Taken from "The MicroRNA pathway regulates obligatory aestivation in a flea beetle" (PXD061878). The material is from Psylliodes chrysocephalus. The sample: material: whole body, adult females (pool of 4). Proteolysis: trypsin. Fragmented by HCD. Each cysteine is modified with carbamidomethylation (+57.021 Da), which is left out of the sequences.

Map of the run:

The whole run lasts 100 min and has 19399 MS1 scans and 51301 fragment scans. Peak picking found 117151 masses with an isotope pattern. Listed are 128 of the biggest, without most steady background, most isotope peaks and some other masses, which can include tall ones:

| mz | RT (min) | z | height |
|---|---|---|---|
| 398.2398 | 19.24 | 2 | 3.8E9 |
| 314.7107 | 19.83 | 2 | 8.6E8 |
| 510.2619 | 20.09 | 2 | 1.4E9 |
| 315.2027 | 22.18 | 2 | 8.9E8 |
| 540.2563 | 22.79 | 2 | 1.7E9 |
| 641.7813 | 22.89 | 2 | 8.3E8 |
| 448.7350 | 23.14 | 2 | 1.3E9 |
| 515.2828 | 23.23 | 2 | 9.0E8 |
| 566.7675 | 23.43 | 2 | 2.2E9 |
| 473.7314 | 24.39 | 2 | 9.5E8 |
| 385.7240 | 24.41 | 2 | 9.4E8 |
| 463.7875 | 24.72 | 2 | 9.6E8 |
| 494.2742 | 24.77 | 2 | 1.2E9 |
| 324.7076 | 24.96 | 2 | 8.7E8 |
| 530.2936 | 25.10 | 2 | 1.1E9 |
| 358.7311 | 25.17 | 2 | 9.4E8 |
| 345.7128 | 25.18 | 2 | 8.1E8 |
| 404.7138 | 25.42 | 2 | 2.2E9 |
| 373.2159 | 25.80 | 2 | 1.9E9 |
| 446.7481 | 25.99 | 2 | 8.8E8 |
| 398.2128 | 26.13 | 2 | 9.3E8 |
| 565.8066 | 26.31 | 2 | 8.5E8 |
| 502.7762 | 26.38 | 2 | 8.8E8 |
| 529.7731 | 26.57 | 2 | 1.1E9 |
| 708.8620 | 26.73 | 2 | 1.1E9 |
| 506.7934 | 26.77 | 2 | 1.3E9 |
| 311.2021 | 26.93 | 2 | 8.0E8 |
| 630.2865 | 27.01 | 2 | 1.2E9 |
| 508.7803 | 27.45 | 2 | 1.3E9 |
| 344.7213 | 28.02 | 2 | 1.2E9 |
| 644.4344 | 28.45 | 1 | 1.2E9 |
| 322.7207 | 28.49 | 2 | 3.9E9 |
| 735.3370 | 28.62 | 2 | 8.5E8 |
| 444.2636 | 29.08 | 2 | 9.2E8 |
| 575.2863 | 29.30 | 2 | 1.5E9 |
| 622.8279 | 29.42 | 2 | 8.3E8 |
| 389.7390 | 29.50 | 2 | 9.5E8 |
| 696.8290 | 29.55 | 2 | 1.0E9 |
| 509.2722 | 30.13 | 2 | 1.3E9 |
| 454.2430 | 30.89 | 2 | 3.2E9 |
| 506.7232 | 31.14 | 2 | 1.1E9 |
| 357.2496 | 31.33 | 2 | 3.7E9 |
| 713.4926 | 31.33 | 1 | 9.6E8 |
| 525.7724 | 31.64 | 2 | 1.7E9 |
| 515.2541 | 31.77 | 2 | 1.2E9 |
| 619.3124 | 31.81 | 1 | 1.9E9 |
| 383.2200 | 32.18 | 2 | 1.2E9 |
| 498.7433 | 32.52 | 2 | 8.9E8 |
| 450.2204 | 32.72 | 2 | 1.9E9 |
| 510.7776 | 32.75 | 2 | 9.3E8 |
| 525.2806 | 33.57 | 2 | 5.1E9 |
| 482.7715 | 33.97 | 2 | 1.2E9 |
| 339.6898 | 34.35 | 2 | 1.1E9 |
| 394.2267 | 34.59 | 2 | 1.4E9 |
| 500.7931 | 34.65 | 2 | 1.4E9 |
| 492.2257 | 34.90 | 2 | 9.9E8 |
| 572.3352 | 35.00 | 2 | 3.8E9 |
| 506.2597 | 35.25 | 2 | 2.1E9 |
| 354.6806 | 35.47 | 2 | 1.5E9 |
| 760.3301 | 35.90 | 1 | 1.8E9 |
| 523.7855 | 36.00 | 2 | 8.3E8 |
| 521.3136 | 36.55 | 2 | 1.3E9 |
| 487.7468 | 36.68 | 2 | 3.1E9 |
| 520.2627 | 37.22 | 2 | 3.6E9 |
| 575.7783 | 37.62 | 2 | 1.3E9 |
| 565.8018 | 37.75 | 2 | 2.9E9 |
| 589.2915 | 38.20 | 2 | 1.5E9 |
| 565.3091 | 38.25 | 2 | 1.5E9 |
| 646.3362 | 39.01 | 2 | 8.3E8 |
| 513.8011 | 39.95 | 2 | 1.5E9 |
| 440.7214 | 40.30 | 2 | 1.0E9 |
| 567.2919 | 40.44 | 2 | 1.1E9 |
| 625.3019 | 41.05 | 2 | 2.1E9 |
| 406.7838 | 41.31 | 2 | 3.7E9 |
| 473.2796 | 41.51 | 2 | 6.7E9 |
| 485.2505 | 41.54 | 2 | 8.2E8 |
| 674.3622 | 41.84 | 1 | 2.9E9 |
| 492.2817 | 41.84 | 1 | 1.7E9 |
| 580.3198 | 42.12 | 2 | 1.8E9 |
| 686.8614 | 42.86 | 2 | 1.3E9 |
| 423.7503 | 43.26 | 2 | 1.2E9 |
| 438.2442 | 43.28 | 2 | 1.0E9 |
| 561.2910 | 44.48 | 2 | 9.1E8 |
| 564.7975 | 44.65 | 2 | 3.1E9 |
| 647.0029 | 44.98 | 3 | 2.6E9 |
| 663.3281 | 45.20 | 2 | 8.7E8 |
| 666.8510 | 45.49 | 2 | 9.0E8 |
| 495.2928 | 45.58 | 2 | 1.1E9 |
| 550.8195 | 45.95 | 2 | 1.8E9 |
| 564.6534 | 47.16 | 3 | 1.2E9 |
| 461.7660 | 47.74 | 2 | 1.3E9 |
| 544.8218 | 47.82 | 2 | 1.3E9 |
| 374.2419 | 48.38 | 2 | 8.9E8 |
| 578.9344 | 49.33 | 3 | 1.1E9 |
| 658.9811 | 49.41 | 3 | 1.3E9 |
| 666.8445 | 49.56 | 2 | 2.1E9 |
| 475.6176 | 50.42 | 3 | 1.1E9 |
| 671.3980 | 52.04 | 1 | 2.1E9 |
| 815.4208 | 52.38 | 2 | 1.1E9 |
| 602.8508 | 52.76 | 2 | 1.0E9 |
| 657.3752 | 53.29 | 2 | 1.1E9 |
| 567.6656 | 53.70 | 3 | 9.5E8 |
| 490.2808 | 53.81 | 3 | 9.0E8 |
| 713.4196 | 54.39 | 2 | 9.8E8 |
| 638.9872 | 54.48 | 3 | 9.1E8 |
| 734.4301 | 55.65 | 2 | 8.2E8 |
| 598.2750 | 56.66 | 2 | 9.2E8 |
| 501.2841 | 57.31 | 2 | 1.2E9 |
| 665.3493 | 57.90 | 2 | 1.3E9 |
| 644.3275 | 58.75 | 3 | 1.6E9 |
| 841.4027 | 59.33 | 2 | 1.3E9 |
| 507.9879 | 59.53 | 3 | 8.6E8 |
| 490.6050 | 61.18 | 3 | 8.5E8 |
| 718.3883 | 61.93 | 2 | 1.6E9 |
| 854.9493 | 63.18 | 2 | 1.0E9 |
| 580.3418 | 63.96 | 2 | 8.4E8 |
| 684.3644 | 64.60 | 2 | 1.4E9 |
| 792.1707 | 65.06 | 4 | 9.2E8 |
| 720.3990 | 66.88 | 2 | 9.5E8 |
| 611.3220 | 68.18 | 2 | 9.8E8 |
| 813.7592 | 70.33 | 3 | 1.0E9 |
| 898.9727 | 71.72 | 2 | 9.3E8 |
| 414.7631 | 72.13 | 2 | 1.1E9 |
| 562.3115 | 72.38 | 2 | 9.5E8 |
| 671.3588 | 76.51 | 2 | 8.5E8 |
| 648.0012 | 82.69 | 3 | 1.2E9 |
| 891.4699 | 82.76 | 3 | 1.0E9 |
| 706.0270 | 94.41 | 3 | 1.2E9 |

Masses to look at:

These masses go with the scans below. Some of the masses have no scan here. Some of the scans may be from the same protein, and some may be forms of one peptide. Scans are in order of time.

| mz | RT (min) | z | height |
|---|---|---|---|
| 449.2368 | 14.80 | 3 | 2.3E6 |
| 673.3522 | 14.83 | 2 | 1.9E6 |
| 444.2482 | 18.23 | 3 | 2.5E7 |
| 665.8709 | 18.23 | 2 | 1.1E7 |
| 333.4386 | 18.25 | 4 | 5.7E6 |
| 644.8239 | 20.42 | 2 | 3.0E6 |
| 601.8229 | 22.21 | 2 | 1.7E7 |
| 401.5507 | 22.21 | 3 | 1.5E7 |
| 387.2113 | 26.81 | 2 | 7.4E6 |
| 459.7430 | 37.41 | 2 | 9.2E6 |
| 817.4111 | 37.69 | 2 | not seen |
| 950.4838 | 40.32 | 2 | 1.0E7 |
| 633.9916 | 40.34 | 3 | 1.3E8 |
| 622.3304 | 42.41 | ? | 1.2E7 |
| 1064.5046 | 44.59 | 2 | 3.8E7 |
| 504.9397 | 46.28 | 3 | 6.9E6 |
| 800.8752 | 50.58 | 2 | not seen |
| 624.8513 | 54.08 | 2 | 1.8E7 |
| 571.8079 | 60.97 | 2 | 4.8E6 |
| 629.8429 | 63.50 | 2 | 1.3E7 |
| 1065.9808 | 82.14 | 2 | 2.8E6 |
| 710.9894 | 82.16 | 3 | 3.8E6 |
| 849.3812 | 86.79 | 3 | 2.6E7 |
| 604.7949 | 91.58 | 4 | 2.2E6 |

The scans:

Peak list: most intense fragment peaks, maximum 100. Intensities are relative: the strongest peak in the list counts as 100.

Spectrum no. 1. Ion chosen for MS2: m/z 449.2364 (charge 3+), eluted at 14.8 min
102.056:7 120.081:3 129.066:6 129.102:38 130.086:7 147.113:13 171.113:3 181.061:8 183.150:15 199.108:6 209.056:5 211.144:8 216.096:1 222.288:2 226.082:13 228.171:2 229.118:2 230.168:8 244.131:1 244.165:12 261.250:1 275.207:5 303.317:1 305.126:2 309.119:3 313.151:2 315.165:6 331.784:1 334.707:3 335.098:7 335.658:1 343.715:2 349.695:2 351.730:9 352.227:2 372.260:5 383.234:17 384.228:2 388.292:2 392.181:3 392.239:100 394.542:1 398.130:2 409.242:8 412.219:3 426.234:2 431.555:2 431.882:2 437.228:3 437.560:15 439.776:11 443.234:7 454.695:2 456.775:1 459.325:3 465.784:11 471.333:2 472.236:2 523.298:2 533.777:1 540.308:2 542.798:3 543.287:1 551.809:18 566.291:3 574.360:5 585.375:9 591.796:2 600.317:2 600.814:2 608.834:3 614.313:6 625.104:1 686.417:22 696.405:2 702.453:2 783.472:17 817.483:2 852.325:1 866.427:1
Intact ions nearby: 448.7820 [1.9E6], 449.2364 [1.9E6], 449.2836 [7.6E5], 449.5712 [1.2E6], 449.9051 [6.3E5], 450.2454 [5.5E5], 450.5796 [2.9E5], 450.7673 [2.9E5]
Peak annotations: 102.056 is a1; 129.102 is y1-H2O; 130.086 is y1-NH3; 147.113 is y1; 216.096 is a2; 226.082 is b2-H2O; 230.168 is y4++; 275.207 is y2; 315.165 is internal KDA; 351.730 is y6++; 388.292 is y3; 398.130 is b4-H2O; 409.242 is y7++; 443.234 is prec-H2O+++; 456.775 is y8-H2O++; 459.325 is y4; 465.784 is y8++; 523.298 is y9++; 542.798 is y10-H2O++; 551.809 is y10++; 574.360 is y5; 600.317 is y11-NH3++; 600.814 is y11-NH3++ isotope; 608.834 is y11++; 702.453 is y6; 817.483 is y7
Top hit: ENGDIDKDALKK
Confidence in the match: confident
Protein: Uncharacterized protein (PSYICH_LOCUS9930, A0A9P0CXQ2)
Probably co-isolated: LPTNVKPK [z=2] - 211.144 is b2; 244.165 is y2; 372.260 is y3; 426.234 is b4; 585.375 is y5; 686.417 is y6; 783.472 is y7

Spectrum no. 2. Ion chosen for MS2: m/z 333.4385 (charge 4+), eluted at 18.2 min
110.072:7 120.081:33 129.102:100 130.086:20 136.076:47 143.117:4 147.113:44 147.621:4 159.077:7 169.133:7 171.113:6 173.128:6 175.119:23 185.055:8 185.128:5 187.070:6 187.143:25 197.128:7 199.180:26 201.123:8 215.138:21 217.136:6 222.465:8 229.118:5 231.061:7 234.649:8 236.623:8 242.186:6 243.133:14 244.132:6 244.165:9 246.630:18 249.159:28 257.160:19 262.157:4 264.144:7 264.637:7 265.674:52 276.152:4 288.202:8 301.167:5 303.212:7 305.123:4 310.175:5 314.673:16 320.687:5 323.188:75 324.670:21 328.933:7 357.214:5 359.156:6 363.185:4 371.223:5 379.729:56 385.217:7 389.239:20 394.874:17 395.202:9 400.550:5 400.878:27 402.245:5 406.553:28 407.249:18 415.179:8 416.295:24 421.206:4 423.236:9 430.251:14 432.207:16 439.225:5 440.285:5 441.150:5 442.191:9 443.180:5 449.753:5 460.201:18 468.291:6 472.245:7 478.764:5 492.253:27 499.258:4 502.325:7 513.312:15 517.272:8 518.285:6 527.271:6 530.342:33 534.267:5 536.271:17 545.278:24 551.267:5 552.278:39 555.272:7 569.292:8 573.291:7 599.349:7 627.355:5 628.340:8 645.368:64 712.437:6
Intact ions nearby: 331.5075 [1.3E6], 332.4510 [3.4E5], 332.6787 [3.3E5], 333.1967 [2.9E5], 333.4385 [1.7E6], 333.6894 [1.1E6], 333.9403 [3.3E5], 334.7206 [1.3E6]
Peak annotations: 129.102 is y1-H2O; 130.086 is y1-NH3; 147.113 is y1; 187.143 is internal TL-CO; 197.128 is internal TL-H2O; 201.123 is internal LD-CO; 215.138 is internal TL; 229.118 is internal LD; 231.061 is internal DD; 236.623 is b4++; 242.186 is b2; 257.160 is y4-NH3++; 265.674 is y4++; 303.212 is y2; 314.673 is y5-NH3++; 323.188 is y5++; 328.933 is prec-H2O++++; 357.214 is b3; 359.156 is internal KDD; 371.223 is y6-NH3++; 379.729 is y6++; 406.553 is y10+++; 416.295 is y3; 430.251 is y7++; 460.201 is internal KDDT; 472.245 is b4; 478.764 is y8-H2O++; 499.258 is internal DNLR; 513.312 is y4-NH3; 530.342 is y4; 536.271 is y9-H2O++; 545.278 is y9++; 555.272 is b5-H2O; 573.291 is b5; 627.355 is y5-H2O; 628.340 is y5-NH3; 645.368 is y5
Top hit: LKDDTLDNLRK
Confidence in the match: confident
Protein: Uncharacterized protein (PSYICH_LOCUS9930, A0A9P0CXQ2)

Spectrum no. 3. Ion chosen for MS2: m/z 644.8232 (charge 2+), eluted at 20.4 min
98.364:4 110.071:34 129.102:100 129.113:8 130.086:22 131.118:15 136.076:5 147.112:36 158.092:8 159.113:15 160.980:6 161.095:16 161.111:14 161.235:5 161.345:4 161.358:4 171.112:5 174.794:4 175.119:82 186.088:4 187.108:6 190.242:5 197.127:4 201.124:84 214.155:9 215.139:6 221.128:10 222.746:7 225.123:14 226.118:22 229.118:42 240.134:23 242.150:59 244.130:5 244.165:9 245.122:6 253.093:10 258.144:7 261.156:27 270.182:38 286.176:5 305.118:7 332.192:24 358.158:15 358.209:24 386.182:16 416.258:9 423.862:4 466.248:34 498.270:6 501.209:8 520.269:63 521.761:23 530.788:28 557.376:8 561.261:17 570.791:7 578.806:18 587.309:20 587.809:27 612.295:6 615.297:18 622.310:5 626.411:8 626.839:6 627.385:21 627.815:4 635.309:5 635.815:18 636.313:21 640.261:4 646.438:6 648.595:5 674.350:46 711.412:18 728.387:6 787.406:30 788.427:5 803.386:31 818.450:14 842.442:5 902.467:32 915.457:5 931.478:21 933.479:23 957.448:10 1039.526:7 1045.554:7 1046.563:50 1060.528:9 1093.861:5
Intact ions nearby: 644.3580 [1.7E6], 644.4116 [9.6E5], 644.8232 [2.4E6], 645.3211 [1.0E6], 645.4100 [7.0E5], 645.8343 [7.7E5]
Peak annotations: 129.102 is y1-H2O; 130.086 is y1-NH3; 147.112 is y1; 201.124 is a2; 229.118 is b2; 244.130 is y2-NH3; 261.156 is y2; 332.192 is y3; 358.158 is b3; 466.248 is y8++; 521.761 is y9-H2O++; 561.261 is y5; 587.309 is y10++; 587.809 is y10++ isotope; 615.297 is b5; 635.815 is prec-H2O++; 636.313 is prec-NH3++; 674.350 is y6; 728.387 is b6; 803.386 is y7; 931.478 is y8; 957.448 is b8; 1060.528 is y9
Top hit: DLEKEINDANK
Confidence in the match: confident
Protein: Uncharacterized protein (PSYICH_LOCUS9930, A0A9P0CXQ2)

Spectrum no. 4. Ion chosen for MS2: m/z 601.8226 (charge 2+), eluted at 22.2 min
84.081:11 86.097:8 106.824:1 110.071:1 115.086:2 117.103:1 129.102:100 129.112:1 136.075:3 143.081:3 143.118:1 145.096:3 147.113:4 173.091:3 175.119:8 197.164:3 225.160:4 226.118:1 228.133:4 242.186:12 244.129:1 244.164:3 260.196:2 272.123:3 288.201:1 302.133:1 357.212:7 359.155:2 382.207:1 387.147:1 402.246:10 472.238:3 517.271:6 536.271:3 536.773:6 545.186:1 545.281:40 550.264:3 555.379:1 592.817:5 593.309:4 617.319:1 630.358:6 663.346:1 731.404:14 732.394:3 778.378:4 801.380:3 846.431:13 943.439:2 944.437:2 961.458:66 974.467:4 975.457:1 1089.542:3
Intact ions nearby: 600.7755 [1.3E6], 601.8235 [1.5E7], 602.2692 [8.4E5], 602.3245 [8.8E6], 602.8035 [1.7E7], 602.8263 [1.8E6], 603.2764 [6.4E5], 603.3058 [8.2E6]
Against scan 2, this peptide measures about 128.09 Da lighter. Shared peaks include that scan's b2, b3 and b4. Moved by the same mass: that scan's y2 to 175.119 (y1 here), y3 to 288.201 (y2 here), y4 to 402.246 (y3 here), y5 to 517.271 (y4 here).
Peak annotations: 84.081 is K-NH3 immonium; 86.097 is L/I immonium; 129.112 is R immonium; 175.119 is y1; 225.160 is b2-NH3; 228.133 is internal NL; 242.186 is b2; 244.129 is internal KD; 288.201 is y2; 357.212 is b3; 359.155 is internal KDD; 402.246 is y3; 472.238 is b4; 517.271 is y4; 536.271 is y9-H2O++; 536.773 is y9-NH3++; 545.281 is y9++; 592.817 is prec-H2O++; 593.309 is prec-NH3++; 630.358 is y5; 731.404 is y6; 846.431 is y7; 943.439 is y8-H2O; 944.437 is y8-NH3; 961.458 is y8; 1089.542 is y9
Top hit: LKDDTLDNLR
Confidence in the match: confident
Protein: Uncharacterized protein (PSYICH_LOCUS9930, A0A9P0CXQ2)

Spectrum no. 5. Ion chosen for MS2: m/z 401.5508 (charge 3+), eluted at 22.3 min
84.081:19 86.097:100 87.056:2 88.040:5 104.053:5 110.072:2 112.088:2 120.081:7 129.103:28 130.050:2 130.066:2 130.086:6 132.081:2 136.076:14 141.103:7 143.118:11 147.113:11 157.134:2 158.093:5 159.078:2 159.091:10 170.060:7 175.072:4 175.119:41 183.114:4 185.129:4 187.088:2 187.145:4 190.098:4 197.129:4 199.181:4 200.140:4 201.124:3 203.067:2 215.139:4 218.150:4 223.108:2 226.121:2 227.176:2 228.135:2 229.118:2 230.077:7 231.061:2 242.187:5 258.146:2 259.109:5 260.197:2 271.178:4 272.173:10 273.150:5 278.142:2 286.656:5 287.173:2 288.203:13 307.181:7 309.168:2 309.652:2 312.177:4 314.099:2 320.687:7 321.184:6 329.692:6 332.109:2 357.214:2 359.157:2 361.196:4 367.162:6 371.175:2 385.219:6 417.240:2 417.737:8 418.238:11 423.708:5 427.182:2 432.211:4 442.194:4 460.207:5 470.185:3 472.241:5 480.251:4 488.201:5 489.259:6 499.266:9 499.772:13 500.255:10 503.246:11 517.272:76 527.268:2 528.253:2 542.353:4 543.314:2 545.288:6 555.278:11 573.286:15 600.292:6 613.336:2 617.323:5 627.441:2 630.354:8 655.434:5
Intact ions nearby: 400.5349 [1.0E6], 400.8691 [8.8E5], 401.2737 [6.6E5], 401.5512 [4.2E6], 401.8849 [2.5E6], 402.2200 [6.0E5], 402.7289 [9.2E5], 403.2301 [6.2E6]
Same neutral mass as scan 4, at another charge and at about the same time. Shared peaks include scan 4's b2, b3, b4, y1, y2, y4, y5 and y9++.
Peak annotations: 84.081 is K-NH3 immonium; 86.097 is L/I immonium; 87.056 is N immonium; 88.040 is D immonium; 112.088 is R-NH3 immonium; 158.093 is y1-NH3; 175.119 is y1; 187.145 is internal TL-CO; 197.129 is internal TL-H2O; 200.140 is internal NL-CO; 201.124 is internal LD-CO; 203.067 is internal DD-CO; 215.139 is internal TL; 228.135 is internal NL; 229.118 is internal LD; 230.077 is internal DN; 231.061 is internal DD; 242.187 is b2; 271.178 is y2-NH3; 278.142 is b5-H2O++; 288.203 is y2; 314.099 is internal DDT-H2O; 332.109 is internal DDT; 357.214 is b3; 359.157 is internal KDD; 385.219 is y3-NH3; 460.207 is internal KDDT; 472.241 is b4; 499.266 is y4-H2O; 517.272 is y4; 545.288 is y9++; 555.278 is b5-H2O; 573.286 is b5; 613.336 is y5-NH3; 630.354 is y5
Top hit: LKDDTLDNLR
Confidence in the match: confident
Protein: Uncharacterized protein (PSYICH_LOCUS9930, A0A9P0CXQ2)

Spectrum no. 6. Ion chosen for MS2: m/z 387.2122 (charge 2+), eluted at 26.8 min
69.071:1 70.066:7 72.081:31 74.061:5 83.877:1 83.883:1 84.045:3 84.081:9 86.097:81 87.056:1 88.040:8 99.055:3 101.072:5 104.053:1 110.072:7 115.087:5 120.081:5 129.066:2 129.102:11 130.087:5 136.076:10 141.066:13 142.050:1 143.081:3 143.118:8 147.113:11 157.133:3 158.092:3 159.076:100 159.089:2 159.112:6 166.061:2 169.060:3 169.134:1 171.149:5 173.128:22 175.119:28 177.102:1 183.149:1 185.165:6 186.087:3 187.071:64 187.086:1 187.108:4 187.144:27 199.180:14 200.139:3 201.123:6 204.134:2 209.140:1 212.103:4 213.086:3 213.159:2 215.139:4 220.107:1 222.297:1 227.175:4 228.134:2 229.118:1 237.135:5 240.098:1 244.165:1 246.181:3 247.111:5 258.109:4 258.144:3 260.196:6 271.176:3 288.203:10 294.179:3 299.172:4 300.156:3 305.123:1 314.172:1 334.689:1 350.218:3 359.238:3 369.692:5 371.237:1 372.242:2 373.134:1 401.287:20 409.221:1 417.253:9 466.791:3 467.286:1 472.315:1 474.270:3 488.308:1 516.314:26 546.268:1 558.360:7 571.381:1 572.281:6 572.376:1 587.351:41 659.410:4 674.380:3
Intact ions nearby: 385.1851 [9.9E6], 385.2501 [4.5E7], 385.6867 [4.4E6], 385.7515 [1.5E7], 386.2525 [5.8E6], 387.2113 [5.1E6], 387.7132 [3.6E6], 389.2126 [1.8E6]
Peak annotations: 86.097 is L/I immonium; 88.040 is a1; 115.087 is internal AA-CO; 143.081 is internal AA; 158.092 is y1-NH3; 159.076 is a2; 169.060 is b2-H2O; 175.119 is y1; 187.071 is b2; 199.180 is internal LI-CO; 201.123 is internal DL-CO; 227.175 is internal LI; 229.118 is internal DL; 240.098 is b3-H2O; 258.109 is b3; 271.176 is y2-NH3; 288.203 is y2; 294.179 is y5++; 300.156 is internal ADL; 373.134 is b4; 401.287 is y3; 516.314 is y4; 587.351 is y5
Top hit: DAADLIR
Confidence in the match: confident
Protein: Calcium/calmodulin-dependent protein kinase type 1 (PSYICH_LOCUS4137, A0A9P0CP16)

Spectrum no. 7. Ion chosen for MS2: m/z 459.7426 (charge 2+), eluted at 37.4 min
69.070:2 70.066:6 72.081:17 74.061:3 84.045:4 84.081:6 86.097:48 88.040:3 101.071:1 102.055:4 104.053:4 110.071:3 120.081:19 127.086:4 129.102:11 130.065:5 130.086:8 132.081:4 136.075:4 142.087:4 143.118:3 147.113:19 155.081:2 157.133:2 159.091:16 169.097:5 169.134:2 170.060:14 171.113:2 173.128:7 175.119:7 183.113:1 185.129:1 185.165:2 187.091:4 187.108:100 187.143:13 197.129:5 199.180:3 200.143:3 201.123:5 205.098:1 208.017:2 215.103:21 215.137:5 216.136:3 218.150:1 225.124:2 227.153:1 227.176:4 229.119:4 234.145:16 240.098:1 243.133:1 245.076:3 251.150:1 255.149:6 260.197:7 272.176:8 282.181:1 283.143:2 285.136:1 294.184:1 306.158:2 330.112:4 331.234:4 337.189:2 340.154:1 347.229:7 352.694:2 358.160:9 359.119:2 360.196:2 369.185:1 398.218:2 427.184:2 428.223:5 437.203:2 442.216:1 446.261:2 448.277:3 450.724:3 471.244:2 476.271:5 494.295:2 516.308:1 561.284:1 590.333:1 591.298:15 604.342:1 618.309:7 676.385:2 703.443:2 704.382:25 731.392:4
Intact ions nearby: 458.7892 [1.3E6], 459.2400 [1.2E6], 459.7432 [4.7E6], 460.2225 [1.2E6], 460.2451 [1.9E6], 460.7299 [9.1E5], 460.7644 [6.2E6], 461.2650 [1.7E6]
Peak annotations: 72.081 is V immonium; 84.045 is E-H2O immonium; 84.081 is K-NH3 immonium; 86.097 is L/I immonium; 88.040 is a1; 102.055 is E immonium; 129.102 is y1-H2O; 130.086 is y1-NH3; 147.113 is y1; 173.128 is internal LS-CO; 183.113 is internal LS-H2O; 187.108 is a2; 201.123 is internal LS; 215.103 is b2; 215.137 is internal EL-CO; 216.136 is y2-H2O; 225.124 is internal EL-H2O; 229.119 is internal ID; 234.145 is y2; 243.133 is internal EL; 245.076 is internal DE; 347.229 is y3; 352.694 is y6++; 358.160 is internal IDE; 471.244 is internal IDEL; 476.271 is y4; 591.298 is y5; 704.382 is y6
Top hit: DVIDELSK
Confidence in the match: confident
Protein: Putative alpha-L-fucosidase (PSYICH_LOCUS1157, A0A9P0CKU7)

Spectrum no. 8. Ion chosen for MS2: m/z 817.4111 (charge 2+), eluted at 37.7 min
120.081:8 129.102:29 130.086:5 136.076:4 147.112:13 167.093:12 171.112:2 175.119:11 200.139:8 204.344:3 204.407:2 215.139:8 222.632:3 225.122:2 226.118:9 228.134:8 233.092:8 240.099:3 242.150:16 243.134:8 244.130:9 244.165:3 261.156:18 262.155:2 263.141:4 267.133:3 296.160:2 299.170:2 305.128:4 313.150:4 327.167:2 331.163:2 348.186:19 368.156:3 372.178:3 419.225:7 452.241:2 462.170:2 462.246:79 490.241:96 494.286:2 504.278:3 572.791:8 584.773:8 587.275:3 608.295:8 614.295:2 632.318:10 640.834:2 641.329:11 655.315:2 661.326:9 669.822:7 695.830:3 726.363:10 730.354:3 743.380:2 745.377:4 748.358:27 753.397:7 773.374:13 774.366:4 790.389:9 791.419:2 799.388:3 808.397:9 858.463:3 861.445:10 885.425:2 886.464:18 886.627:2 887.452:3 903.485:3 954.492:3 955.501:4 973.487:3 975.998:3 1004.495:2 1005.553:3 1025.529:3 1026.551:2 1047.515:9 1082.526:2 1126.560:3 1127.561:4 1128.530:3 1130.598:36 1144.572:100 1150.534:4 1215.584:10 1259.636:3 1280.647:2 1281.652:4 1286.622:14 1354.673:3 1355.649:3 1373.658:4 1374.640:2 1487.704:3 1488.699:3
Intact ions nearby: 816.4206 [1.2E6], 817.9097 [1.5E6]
Peak annotations: 129.102 is y1-H2O; 130.086 is y1-NH3; 147.112 is y1; 171.112 is internal LG; 242.150 is internal ALG; 244.130 is y2-NH3; 261.156 is y2; 296.160 is b3; 331.163 is y3-NH3; 348.186 is y3; 419.225 is y4; 462.246 is a5; 490.241 is b5; 572.791 is b11++; 587.275 is y6-NH3; 608.295 is b12++; 632.318 is y12-H2O++; 641.329 is y12++; 655.315 is internal PWISGN; 661.326 is y7; 669.822 is y13++; 726.363 is y14++; 730.354 is y8-H2O; 745.377 is a7; 748.358 is y8; 773.374 is b7; 808.397 is prec-H2O++; 858.463 is a8; 861.445 is y9; 886.464 is b8; 973.487 is b9; 1047.515 is y10; 1126.560 is b11-H2O; 1127.561 is y11-NH3; 1144.572 is b11; 1215.584 is b12; 1281.652 is y12; 1286.622 is b13; 1355.649 is b14-H2O; 1373.658 is b14; 1487.704 is b15; 1488.699 is b15 isotope
Top hit: [Gln->pyro-Glu]-QALGHPWISGNAASNK
Confidence in the match: confident
Protein: Calcium/calmodulin-dependent protein kinase type 1 (PSYICH_LOCUS4137, A0A9P0CP16)

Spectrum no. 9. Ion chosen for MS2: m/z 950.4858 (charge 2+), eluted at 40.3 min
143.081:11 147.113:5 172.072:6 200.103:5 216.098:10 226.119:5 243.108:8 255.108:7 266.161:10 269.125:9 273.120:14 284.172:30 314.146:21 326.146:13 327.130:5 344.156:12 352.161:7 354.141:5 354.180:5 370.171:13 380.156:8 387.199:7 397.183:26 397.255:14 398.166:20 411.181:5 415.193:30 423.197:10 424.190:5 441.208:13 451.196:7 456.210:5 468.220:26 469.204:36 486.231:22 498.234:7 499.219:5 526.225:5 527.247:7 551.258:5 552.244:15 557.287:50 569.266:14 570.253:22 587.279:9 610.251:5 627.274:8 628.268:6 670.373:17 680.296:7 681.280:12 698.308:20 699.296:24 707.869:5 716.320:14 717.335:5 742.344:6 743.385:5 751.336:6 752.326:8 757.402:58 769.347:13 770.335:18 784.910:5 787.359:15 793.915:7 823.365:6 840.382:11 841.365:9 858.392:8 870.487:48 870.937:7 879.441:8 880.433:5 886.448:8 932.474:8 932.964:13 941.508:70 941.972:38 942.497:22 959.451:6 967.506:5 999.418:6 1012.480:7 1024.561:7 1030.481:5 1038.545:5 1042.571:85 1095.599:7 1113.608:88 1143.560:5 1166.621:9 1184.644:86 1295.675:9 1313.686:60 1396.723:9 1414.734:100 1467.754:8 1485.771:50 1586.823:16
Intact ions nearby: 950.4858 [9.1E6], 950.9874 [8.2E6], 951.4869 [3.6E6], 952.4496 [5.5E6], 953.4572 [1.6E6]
Peak annotations: 143.081 is b2; 147.113 is y1; 172.072 is internal GN; 200.103 is b3; 216.098 is internal NT; 243.108 is internal AGN; 255.108 is internal GNT-H2O; 266.161 is y2-H2O; 273.120 is internal GNT; 284.172 is y2; 314.146 is b4; 344.156 is internal AGNT; 387.199 is a5; 397.183 is b5-H2O; 397.255 is y3; 398.166 is b5-NH3; 411.181 is internal CLH; 415.193 is b5; 468.220 is b6-H2O; 469.204 is b6-NH3; 486.231 is b6; 557.287 is y4; 569.266 is b7-H2O; 570.253 is b7-NH3; 587.279 is b7; 670.373 is y5; 698.308 is b8-H2O; 699.296 is b8-NH3; 707.869 is y13++; 716.320 is b8; 743.385 is y14++; 757.402 is y6; 769.347 is b9-H2O; 770.335 is b9-NH3; 784.910 is y15-H2O++; 787.359 is b9; 793.915 is y15++; 840.382 is b10-H2O; 841.365 is b10-NH3; 858.392 is b10; 870.487 is y7; 870.937 is y17-NH3++; 879.441 is y17++; 941.972 is prec-NH3++; 959.451 is b11; 1012.480 is b12-H2O; 1024.561 is y9-H2O; 1030.481 is b12; 1042.571 is y9; 1095.599 is y10-H2O; 1113.608 is y10; 1143.560 is b13; 1166.621 is y11-H2O; 1184.644 is y11; 1295.675 is y12-H2O; 1313.686 is y12; 1396.723 is y13-H2O; 1414.734 is y13; 1467.754 is y14-H2O; 1485.771 is y14; 1586.823 is y15
Top hit: AAGNTATEAATALSICLHK
Confidence in the match: confident
Protein: Uncharacterized protein (PSYICH_LOCUS9930, A0A9P0CXQ2)

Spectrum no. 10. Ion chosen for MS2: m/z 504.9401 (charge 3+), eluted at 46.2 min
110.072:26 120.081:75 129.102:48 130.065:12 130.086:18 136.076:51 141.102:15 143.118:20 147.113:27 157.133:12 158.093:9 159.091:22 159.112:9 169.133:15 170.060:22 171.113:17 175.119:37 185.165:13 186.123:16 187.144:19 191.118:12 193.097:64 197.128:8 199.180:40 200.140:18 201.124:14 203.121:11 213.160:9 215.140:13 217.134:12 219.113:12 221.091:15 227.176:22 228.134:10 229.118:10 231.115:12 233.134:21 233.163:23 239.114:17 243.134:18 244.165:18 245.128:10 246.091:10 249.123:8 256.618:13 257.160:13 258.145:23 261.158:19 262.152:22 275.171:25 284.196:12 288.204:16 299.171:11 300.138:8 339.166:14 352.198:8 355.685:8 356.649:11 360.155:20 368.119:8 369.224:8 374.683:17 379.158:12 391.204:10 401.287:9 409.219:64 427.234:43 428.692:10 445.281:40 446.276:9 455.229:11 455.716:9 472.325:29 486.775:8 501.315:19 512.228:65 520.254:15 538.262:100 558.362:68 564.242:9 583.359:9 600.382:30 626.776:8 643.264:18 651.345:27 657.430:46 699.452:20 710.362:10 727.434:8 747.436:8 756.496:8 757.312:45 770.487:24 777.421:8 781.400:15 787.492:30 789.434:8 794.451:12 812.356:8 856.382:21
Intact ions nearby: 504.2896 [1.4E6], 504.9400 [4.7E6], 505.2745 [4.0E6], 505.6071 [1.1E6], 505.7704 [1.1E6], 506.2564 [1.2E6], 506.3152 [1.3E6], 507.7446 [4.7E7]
Peak annotations: 110.072 is H immonium; 129.102 is y1-H2O; 130.086 is y1-NH3; 147.113 is y1; 239.114 is b2; 256.618 is b4++; 257.160 is y2-H2O; 258.145 is y2-NH3; 275.171 is y2; 284.196 is internal LGI; 299.171 is internal GIQ; 352.198 is b3; 379.158 is b6++; 428.692 is b7++; 445.281 is y4; 512.228 is b4; 558.362 is y5; 643.264 is b5; 657.430 is y6; 756.496 is y7; 757.312 is b6; 856.382 is b7
Top hit: HTLCMNVVLGIQK
Confidence in the match: confident
Protein: Uncharacterized protein (PSYICH_LOCUS9930, A0A9P0CXQ2)

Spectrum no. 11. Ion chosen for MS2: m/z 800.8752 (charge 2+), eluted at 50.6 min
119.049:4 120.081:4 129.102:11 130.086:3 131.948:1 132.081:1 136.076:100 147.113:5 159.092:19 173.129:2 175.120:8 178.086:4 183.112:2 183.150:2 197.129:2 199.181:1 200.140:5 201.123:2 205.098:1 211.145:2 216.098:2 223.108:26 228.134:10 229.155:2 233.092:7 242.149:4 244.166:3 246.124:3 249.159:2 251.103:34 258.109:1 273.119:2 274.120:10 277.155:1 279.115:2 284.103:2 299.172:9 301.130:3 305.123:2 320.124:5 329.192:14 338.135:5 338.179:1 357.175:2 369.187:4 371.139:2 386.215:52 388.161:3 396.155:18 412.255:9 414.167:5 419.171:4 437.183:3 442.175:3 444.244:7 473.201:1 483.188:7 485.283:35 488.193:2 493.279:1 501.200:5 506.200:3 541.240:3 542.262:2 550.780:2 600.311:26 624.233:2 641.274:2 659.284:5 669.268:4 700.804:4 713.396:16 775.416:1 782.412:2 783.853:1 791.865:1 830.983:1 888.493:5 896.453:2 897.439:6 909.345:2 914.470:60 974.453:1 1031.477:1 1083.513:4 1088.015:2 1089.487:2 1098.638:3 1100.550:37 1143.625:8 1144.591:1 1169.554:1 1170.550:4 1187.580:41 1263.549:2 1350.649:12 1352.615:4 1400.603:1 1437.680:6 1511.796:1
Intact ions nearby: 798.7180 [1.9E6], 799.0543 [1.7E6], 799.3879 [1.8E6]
Peak annotations: 136.076 is Y immonium; 159.092 is W immonium; 173.129 is internal SL-CO; 175.120 is y1; 183.112 is internal SL-H2O; 201.123 is internal SL; 223.108 is a2; 233.092 is b2-H2O; 246.124 is internal SW-CO; 251.103 is b2; 274.120 is internal SW; 301.130 is internal WN; 320.124 is internal SYS-H2O; 329.192 is y3; 338.135 is internal SYS; 369.187 is y4-NH3; 386.215 is y4; 388.161 is internal SWN; 396.155 is b3-H2O; 414.167 is b3; 419.171 is internal YSW-H2O; 437.183 is internal YSW; 473.201 is a4; 483.188 is b4-H2O; 485.283 is y5; 501.200 is b4; 542.262 is y10-NH3++; 550.780 is y10++; 600.311 is y6; 669.268 is b5-H2O; 713.396 is y7; 782.412 is y8-H2O; 791.865 is prec-H2O++; 896.453 is y9-H2O; 897.439 is y9-NH3; 914.470 is y9; 1083.513 is y10-NH3; 1100.550 is y10; 1170.550 is y11-NH3; 1187.580 is y11; 1350.649 is y12; 1437.680 is y13
Top hit: YSYSWNSLDVGPGR
Confidence in the match: confident
Protein: Putative alpha-L-fucosidase (PSYICH_LOCUS1157, A0A9P0CKU7)

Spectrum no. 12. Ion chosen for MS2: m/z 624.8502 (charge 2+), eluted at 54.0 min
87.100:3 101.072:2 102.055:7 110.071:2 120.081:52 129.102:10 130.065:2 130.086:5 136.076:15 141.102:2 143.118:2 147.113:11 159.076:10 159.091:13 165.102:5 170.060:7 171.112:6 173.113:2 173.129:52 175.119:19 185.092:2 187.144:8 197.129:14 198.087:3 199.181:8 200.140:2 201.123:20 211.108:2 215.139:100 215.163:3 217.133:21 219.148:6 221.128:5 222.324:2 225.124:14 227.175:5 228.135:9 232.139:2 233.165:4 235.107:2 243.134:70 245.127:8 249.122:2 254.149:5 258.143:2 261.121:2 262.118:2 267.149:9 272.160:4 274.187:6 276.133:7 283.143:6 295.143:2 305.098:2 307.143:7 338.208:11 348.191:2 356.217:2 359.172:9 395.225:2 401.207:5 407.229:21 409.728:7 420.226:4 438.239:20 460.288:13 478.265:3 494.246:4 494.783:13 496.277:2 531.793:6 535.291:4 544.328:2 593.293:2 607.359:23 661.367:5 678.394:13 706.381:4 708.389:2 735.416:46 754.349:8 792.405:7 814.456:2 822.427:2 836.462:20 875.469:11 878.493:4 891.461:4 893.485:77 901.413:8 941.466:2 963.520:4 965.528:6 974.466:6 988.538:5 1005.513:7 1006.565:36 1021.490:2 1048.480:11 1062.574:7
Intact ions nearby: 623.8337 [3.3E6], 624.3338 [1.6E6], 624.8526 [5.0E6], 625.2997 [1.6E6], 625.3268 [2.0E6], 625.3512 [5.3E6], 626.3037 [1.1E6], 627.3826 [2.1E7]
Peak annotations: 102.055 is a1; 120.081 is F immonium; 143.118 is internal LG-CO; 159.076 is internal GT; 171.112 is internal LG; 175.119 is y1; 199.181 is internal LL-CO; 215.139 is a2; 225.124 is b2-H2O; 227.175 is internal LL; 235.107 is internal FS; 243.134 is b2; 254.149 is internal LGT-H2O; 272.160 is internal LGT; 274.187 is y2; 276.133 is internal GAF; 338.208 is b3-H2O; 356.217 is b3; 395.225 is b4-H2O; 409.728 is y8-H2O++; 438.239 is y9-H2O++; 460.288 is y4; 494.783 is y10-H2O++; 496.277 is b5-H2O; 607.359 is y5; 661.367 is y6-NH3; 678.394 is y6; 735.416 is y7; 836.462 is y8; 875.469 is y9-H2O; 893.485 is y9; 1006.565 is y10
Top hit: ELLGTGAFSVVR
Confidence in the match: confident
Protein: Calcium/calmodulin-dependent protein kinase type 1 (PSYICH_LOCUS4137, A0A9P0CP16)

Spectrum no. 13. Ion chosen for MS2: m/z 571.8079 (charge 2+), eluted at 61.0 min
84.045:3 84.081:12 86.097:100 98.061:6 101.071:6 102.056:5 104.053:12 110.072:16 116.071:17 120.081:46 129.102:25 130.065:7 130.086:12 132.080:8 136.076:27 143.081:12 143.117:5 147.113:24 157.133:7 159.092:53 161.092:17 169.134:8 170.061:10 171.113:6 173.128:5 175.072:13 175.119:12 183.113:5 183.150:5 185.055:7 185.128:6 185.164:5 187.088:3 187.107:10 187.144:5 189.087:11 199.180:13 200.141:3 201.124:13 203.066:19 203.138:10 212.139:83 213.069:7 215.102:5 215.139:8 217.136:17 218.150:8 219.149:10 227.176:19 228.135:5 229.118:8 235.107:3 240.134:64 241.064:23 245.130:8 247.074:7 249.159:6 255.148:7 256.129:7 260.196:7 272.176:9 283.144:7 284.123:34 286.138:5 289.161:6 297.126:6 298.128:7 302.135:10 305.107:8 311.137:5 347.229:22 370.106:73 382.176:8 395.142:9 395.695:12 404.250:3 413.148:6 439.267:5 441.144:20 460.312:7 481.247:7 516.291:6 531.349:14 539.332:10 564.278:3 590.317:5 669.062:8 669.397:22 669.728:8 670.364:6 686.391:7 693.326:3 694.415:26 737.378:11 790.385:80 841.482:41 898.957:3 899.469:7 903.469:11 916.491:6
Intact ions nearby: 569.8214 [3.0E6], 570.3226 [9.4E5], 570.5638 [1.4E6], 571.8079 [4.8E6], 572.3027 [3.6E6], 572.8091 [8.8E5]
Peak annotations: 84.081 is K-NH3 immonium; 86.097 is L/I immonium; 120.081 is F immonium; 129.102 is y1-H2O; 130.086 is y1-NH3; 136.076 is Y immonium; 147.113 is y1; 175.072 is a2; 185.055 is b2-H2O; 203.066 is b2; 260.196 is y2; 284.123 is b3-H2O; 302.135 is b3; 347.229 is y3; 382.176 is internal FYA; 460.312 is y4; 481.247 is internal VFYA; 531.349 is y5; 694.415 is y6; 841.482 is y7
Top hit: DSVFYAISLK
Confidence in the match: confident
Protein: Putative alpha-L-fucosidase (PSYICH_LOCUS1157, A0A9P0CKU7)

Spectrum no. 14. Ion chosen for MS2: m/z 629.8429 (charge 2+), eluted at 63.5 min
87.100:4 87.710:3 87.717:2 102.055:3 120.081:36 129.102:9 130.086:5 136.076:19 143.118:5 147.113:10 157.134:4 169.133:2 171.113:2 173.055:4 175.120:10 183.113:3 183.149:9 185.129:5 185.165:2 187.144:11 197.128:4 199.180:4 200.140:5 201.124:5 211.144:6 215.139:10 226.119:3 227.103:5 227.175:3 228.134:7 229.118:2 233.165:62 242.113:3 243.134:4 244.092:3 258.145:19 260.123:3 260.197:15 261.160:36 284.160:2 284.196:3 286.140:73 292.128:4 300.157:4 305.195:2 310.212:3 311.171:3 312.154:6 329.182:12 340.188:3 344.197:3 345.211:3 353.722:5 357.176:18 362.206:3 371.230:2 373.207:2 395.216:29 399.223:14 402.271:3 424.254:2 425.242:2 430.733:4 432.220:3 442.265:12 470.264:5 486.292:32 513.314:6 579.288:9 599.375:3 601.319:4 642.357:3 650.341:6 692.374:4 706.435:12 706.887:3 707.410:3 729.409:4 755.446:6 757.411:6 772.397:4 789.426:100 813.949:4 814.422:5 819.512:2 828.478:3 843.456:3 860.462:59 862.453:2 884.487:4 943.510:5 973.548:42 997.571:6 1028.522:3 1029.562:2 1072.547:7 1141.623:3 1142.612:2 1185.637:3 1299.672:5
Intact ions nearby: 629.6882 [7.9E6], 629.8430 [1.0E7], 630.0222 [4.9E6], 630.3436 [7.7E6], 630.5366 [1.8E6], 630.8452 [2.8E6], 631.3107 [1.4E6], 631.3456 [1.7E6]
Peak annotations: 102.055 is E immonium; 120.081 is F immonium; 143.118 is internal GI-CO; 157.134 is internal IA-CO; 171.113 is internal GI; 173.055 is b2; 175.120 is y1; 183.149 is internal PI-CO; 185.129 is internal IA; 199.180 is internal II-CO; 211.144 is internal PI; 227.175 is internal II; 233.165 is internal IF-CO; 258.145 is a3; 261.160 is internal IF; 284.196 is internal GII; 286.140 is b3; 371.230 is a4; 395.216 is y6++; 399.223 is b4; 430.733 is y7++; 432.220 is y3; 442.265 is a5; 470.264 is b5; 579.288 is y4; 692.374 is y5; 772.397 is y6-NH3; 789.426 is y6; 860.462 is y7; 973.548 is y8
Top hit: DGIIAPIFQER
Confidence in the match: confident
Protein: Putative alpha-L-fucosidase (PSYICH_LOCUS1157, A0A9P0CKU7)

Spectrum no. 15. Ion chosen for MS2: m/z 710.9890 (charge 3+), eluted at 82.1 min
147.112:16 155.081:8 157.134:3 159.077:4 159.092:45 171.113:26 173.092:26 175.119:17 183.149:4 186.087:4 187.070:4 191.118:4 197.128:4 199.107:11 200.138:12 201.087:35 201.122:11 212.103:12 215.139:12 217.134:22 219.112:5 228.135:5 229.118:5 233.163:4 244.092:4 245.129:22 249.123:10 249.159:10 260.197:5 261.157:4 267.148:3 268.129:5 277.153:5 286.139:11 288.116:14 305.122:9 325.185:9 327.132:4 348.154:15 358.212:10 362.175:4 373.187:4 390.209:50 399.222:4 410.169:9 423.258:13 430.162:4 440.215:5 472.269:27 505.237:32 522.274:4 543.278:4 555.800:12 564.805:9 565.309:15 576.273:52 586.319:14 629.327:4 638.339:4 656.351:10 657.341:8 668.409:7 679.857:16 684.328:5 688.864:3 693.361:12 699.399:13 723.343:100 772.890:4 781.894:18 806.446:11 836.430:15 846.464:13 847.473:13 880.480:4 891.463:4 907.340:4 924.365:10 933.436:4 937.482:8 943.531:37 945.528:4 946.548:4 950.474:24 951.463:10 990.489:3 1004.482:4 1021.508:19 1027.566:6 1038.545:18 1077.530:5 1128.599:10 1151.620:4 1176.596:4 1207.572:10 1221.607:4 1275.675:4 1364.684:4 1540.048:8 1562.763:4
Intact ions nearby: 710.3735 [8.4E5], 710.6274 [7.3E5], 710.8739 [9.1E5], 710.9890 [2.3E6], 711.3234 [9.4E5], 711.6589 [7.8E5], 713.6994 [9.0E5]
Peak annotations: 159.092 is W immonium; 173.092 is a2; 175.119 is y1; 201.087 is b2; 348.154 is b3; 362.175 is y7++; 373.187 is y4-NH3; 390.209 is y4; 410.169 is internal FFD; 505.237 is y5; 576.273 is y6; 723.343 is y7; 836.430 is y8; 907.340 is b8-NH3; 924.365 is b8; 933.436 is y9-NH3; 950.474 is y9; 1004.482 is y10-NH3; 1021.508 is y10
Top hit: AEFFDANEWANIFADSGAR
Confidence in the match: confident
Protein: Putative alpha-L-fucosidase (PSYICH_LOCUS1157, A0A9P0CKU7)

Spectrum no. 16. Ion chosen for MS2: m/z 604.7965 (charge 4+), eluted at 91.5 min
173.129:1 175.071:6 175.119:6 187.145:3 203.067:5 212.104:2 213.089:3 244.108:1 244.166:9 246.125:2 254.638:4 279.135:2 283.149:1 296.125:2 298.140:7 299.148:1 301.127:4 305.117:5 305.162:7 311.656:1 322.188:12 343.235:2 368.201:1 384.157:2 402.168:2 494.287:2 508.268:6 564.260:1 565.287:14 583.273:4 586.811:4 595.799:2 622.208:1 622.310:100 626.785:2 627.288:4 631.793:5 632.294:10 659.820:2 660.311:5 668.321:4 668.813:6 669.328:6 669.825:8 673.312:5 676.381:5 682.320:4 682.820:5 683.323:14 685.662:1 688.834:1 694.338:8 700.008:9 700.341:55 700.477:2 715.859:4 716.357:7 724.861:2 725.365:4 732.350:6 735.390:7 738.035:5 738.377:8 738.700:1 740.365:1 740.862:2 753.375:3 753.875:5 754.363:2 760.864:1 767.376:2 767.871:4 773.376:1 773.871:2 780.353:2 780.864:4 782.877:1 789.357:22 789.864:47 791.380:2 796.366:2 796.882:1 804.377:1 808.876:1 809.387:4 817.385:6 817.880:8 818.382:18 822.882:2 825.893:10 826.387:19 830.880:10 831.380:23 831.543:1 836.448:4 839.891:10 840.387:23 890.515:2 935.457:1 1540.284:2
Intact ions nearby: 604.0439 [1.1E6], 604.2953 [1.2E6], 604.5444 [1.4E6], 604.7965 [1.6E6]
Peak annotations: no ion series assigned
Top hit: unknown

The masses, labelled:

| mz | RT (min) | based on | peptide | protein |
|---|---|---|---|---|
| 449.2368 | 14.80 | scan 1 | ENGDIDKDALKK | Uncharacterized protein (A0A9P0CXQ2) |
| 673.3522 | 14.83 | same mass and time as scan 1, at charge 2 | ENGDIDKDALKK | Uncharacterized protein (A0A9P0CXQ2) |
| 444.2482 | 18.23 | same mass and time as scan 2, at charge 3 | LKDDTLDNLRK | Uncharacterized protein (A0A9P0CXQ2) |
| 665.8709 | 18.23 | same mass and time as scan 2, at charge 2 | LKDDTLDNLRK | Uncharacterized protein (A0A9P0CXQ2) |
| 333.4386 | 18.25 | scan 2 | LKDDTLDNLRK | Uncharacterized protein (A0A9P0CXQ2) |
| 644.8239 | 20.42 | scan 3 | DLEKEINDANK | Uncharacterized protein (A0A9P0CXQ2) |
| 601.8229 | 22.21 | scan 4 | LKDDTLDNLR | Uncharacterized protein (A0A9P0CXQ2) |
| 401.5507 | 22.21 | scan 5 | LKDDTLDNLR | Uncharacterized protein (A0A9P0CXQ2) |
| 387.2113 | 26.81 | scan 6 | DAADLIR | Calcium/calmodulin-dependent protein kinase type 1 (A0A9P0CP16) |
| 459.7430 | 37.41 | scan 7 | DVIDELSK | Putative alpha-L-fucosidase (A0A9P0CKU7) |
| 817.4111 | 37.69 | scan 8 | [Gln->pyro-Glu]-QALGHPWISGNAASNK | Calcium/calmodulin-dependent protein kinase type 1 (A0A9P0CP16) |
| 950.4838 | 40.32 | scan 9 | AAGNTATEAATALSICLHK | Uncharacterized protein (A0A9P0CXQ2) |
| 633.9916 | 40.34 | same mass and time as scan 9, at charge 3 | AAGNTATEAATALSICLHK | Uncharacterized protein (A0A9P0CXQ2) |
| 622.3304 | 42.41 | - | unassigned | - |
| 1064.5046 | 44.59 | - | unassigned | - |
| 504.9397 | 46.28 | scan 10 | HTLCMNVVLGIQK | Uncharacterized protein (A0A9P0CXQ2) |
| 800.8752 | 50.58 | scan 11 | YSYSWNSLDVGPGR | Putative alpha-L-fucosidase (A0A9P0CKU7) |
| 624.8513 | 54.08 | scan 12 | ELLGTGAFSVVR | Calcium/calmodulin-dependent protein kinase type 1 (A0A9P0CP16) |
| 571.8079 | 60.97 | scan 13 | DSVFYAISLK | Putative alpha-L-fucosidase (A0A9P0CKU7) |
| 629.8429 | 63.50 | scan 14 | DGIIAPIFQER | Putative alpha-L-fucosidase (A0A9P0CKU7) |
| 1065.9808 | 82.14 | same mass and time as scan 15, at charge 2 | AEFFDANEWANIFADSGAR | Putative alpha-L-fucosidase (A0A9P0CKU7) |
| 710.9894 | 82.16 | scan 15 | AEFFDANEWANIFADSGAR | Putative alpha-L-fucosidase (A0A9P0CKU7) |
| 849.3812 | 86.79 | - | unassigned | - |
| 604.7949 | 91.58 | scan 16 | unassigned | - |

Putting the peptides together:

- Scans 1, 2, 3, 4, 5, 9 and 10: 6 peptides of Uncharacterized protein (PSYICH_LOCUS9930, A0A9P0CXQ2). These scans cover residues 39-49, 61-96 and 108-126 of its 145 residues.
- Scans 6, 8 and 12: 3 peptides of Calcium/calmodulin-dependent protein kinase type 1 (PSYICH_LOCUS4137, A0A9P0CP16). These scans cover residues 30-41, 124-130 and 275-290 of its 360 residues.
- Scans 7, 11, 13, 14 and 15: 5 peptides of Putative alpha-L-fucosidase (PSYICH_LOCUS1157, A0A9P0CKU7). These scans cover residues 95-113, 132-153, 327-337 and 375-384 of its 450 residues.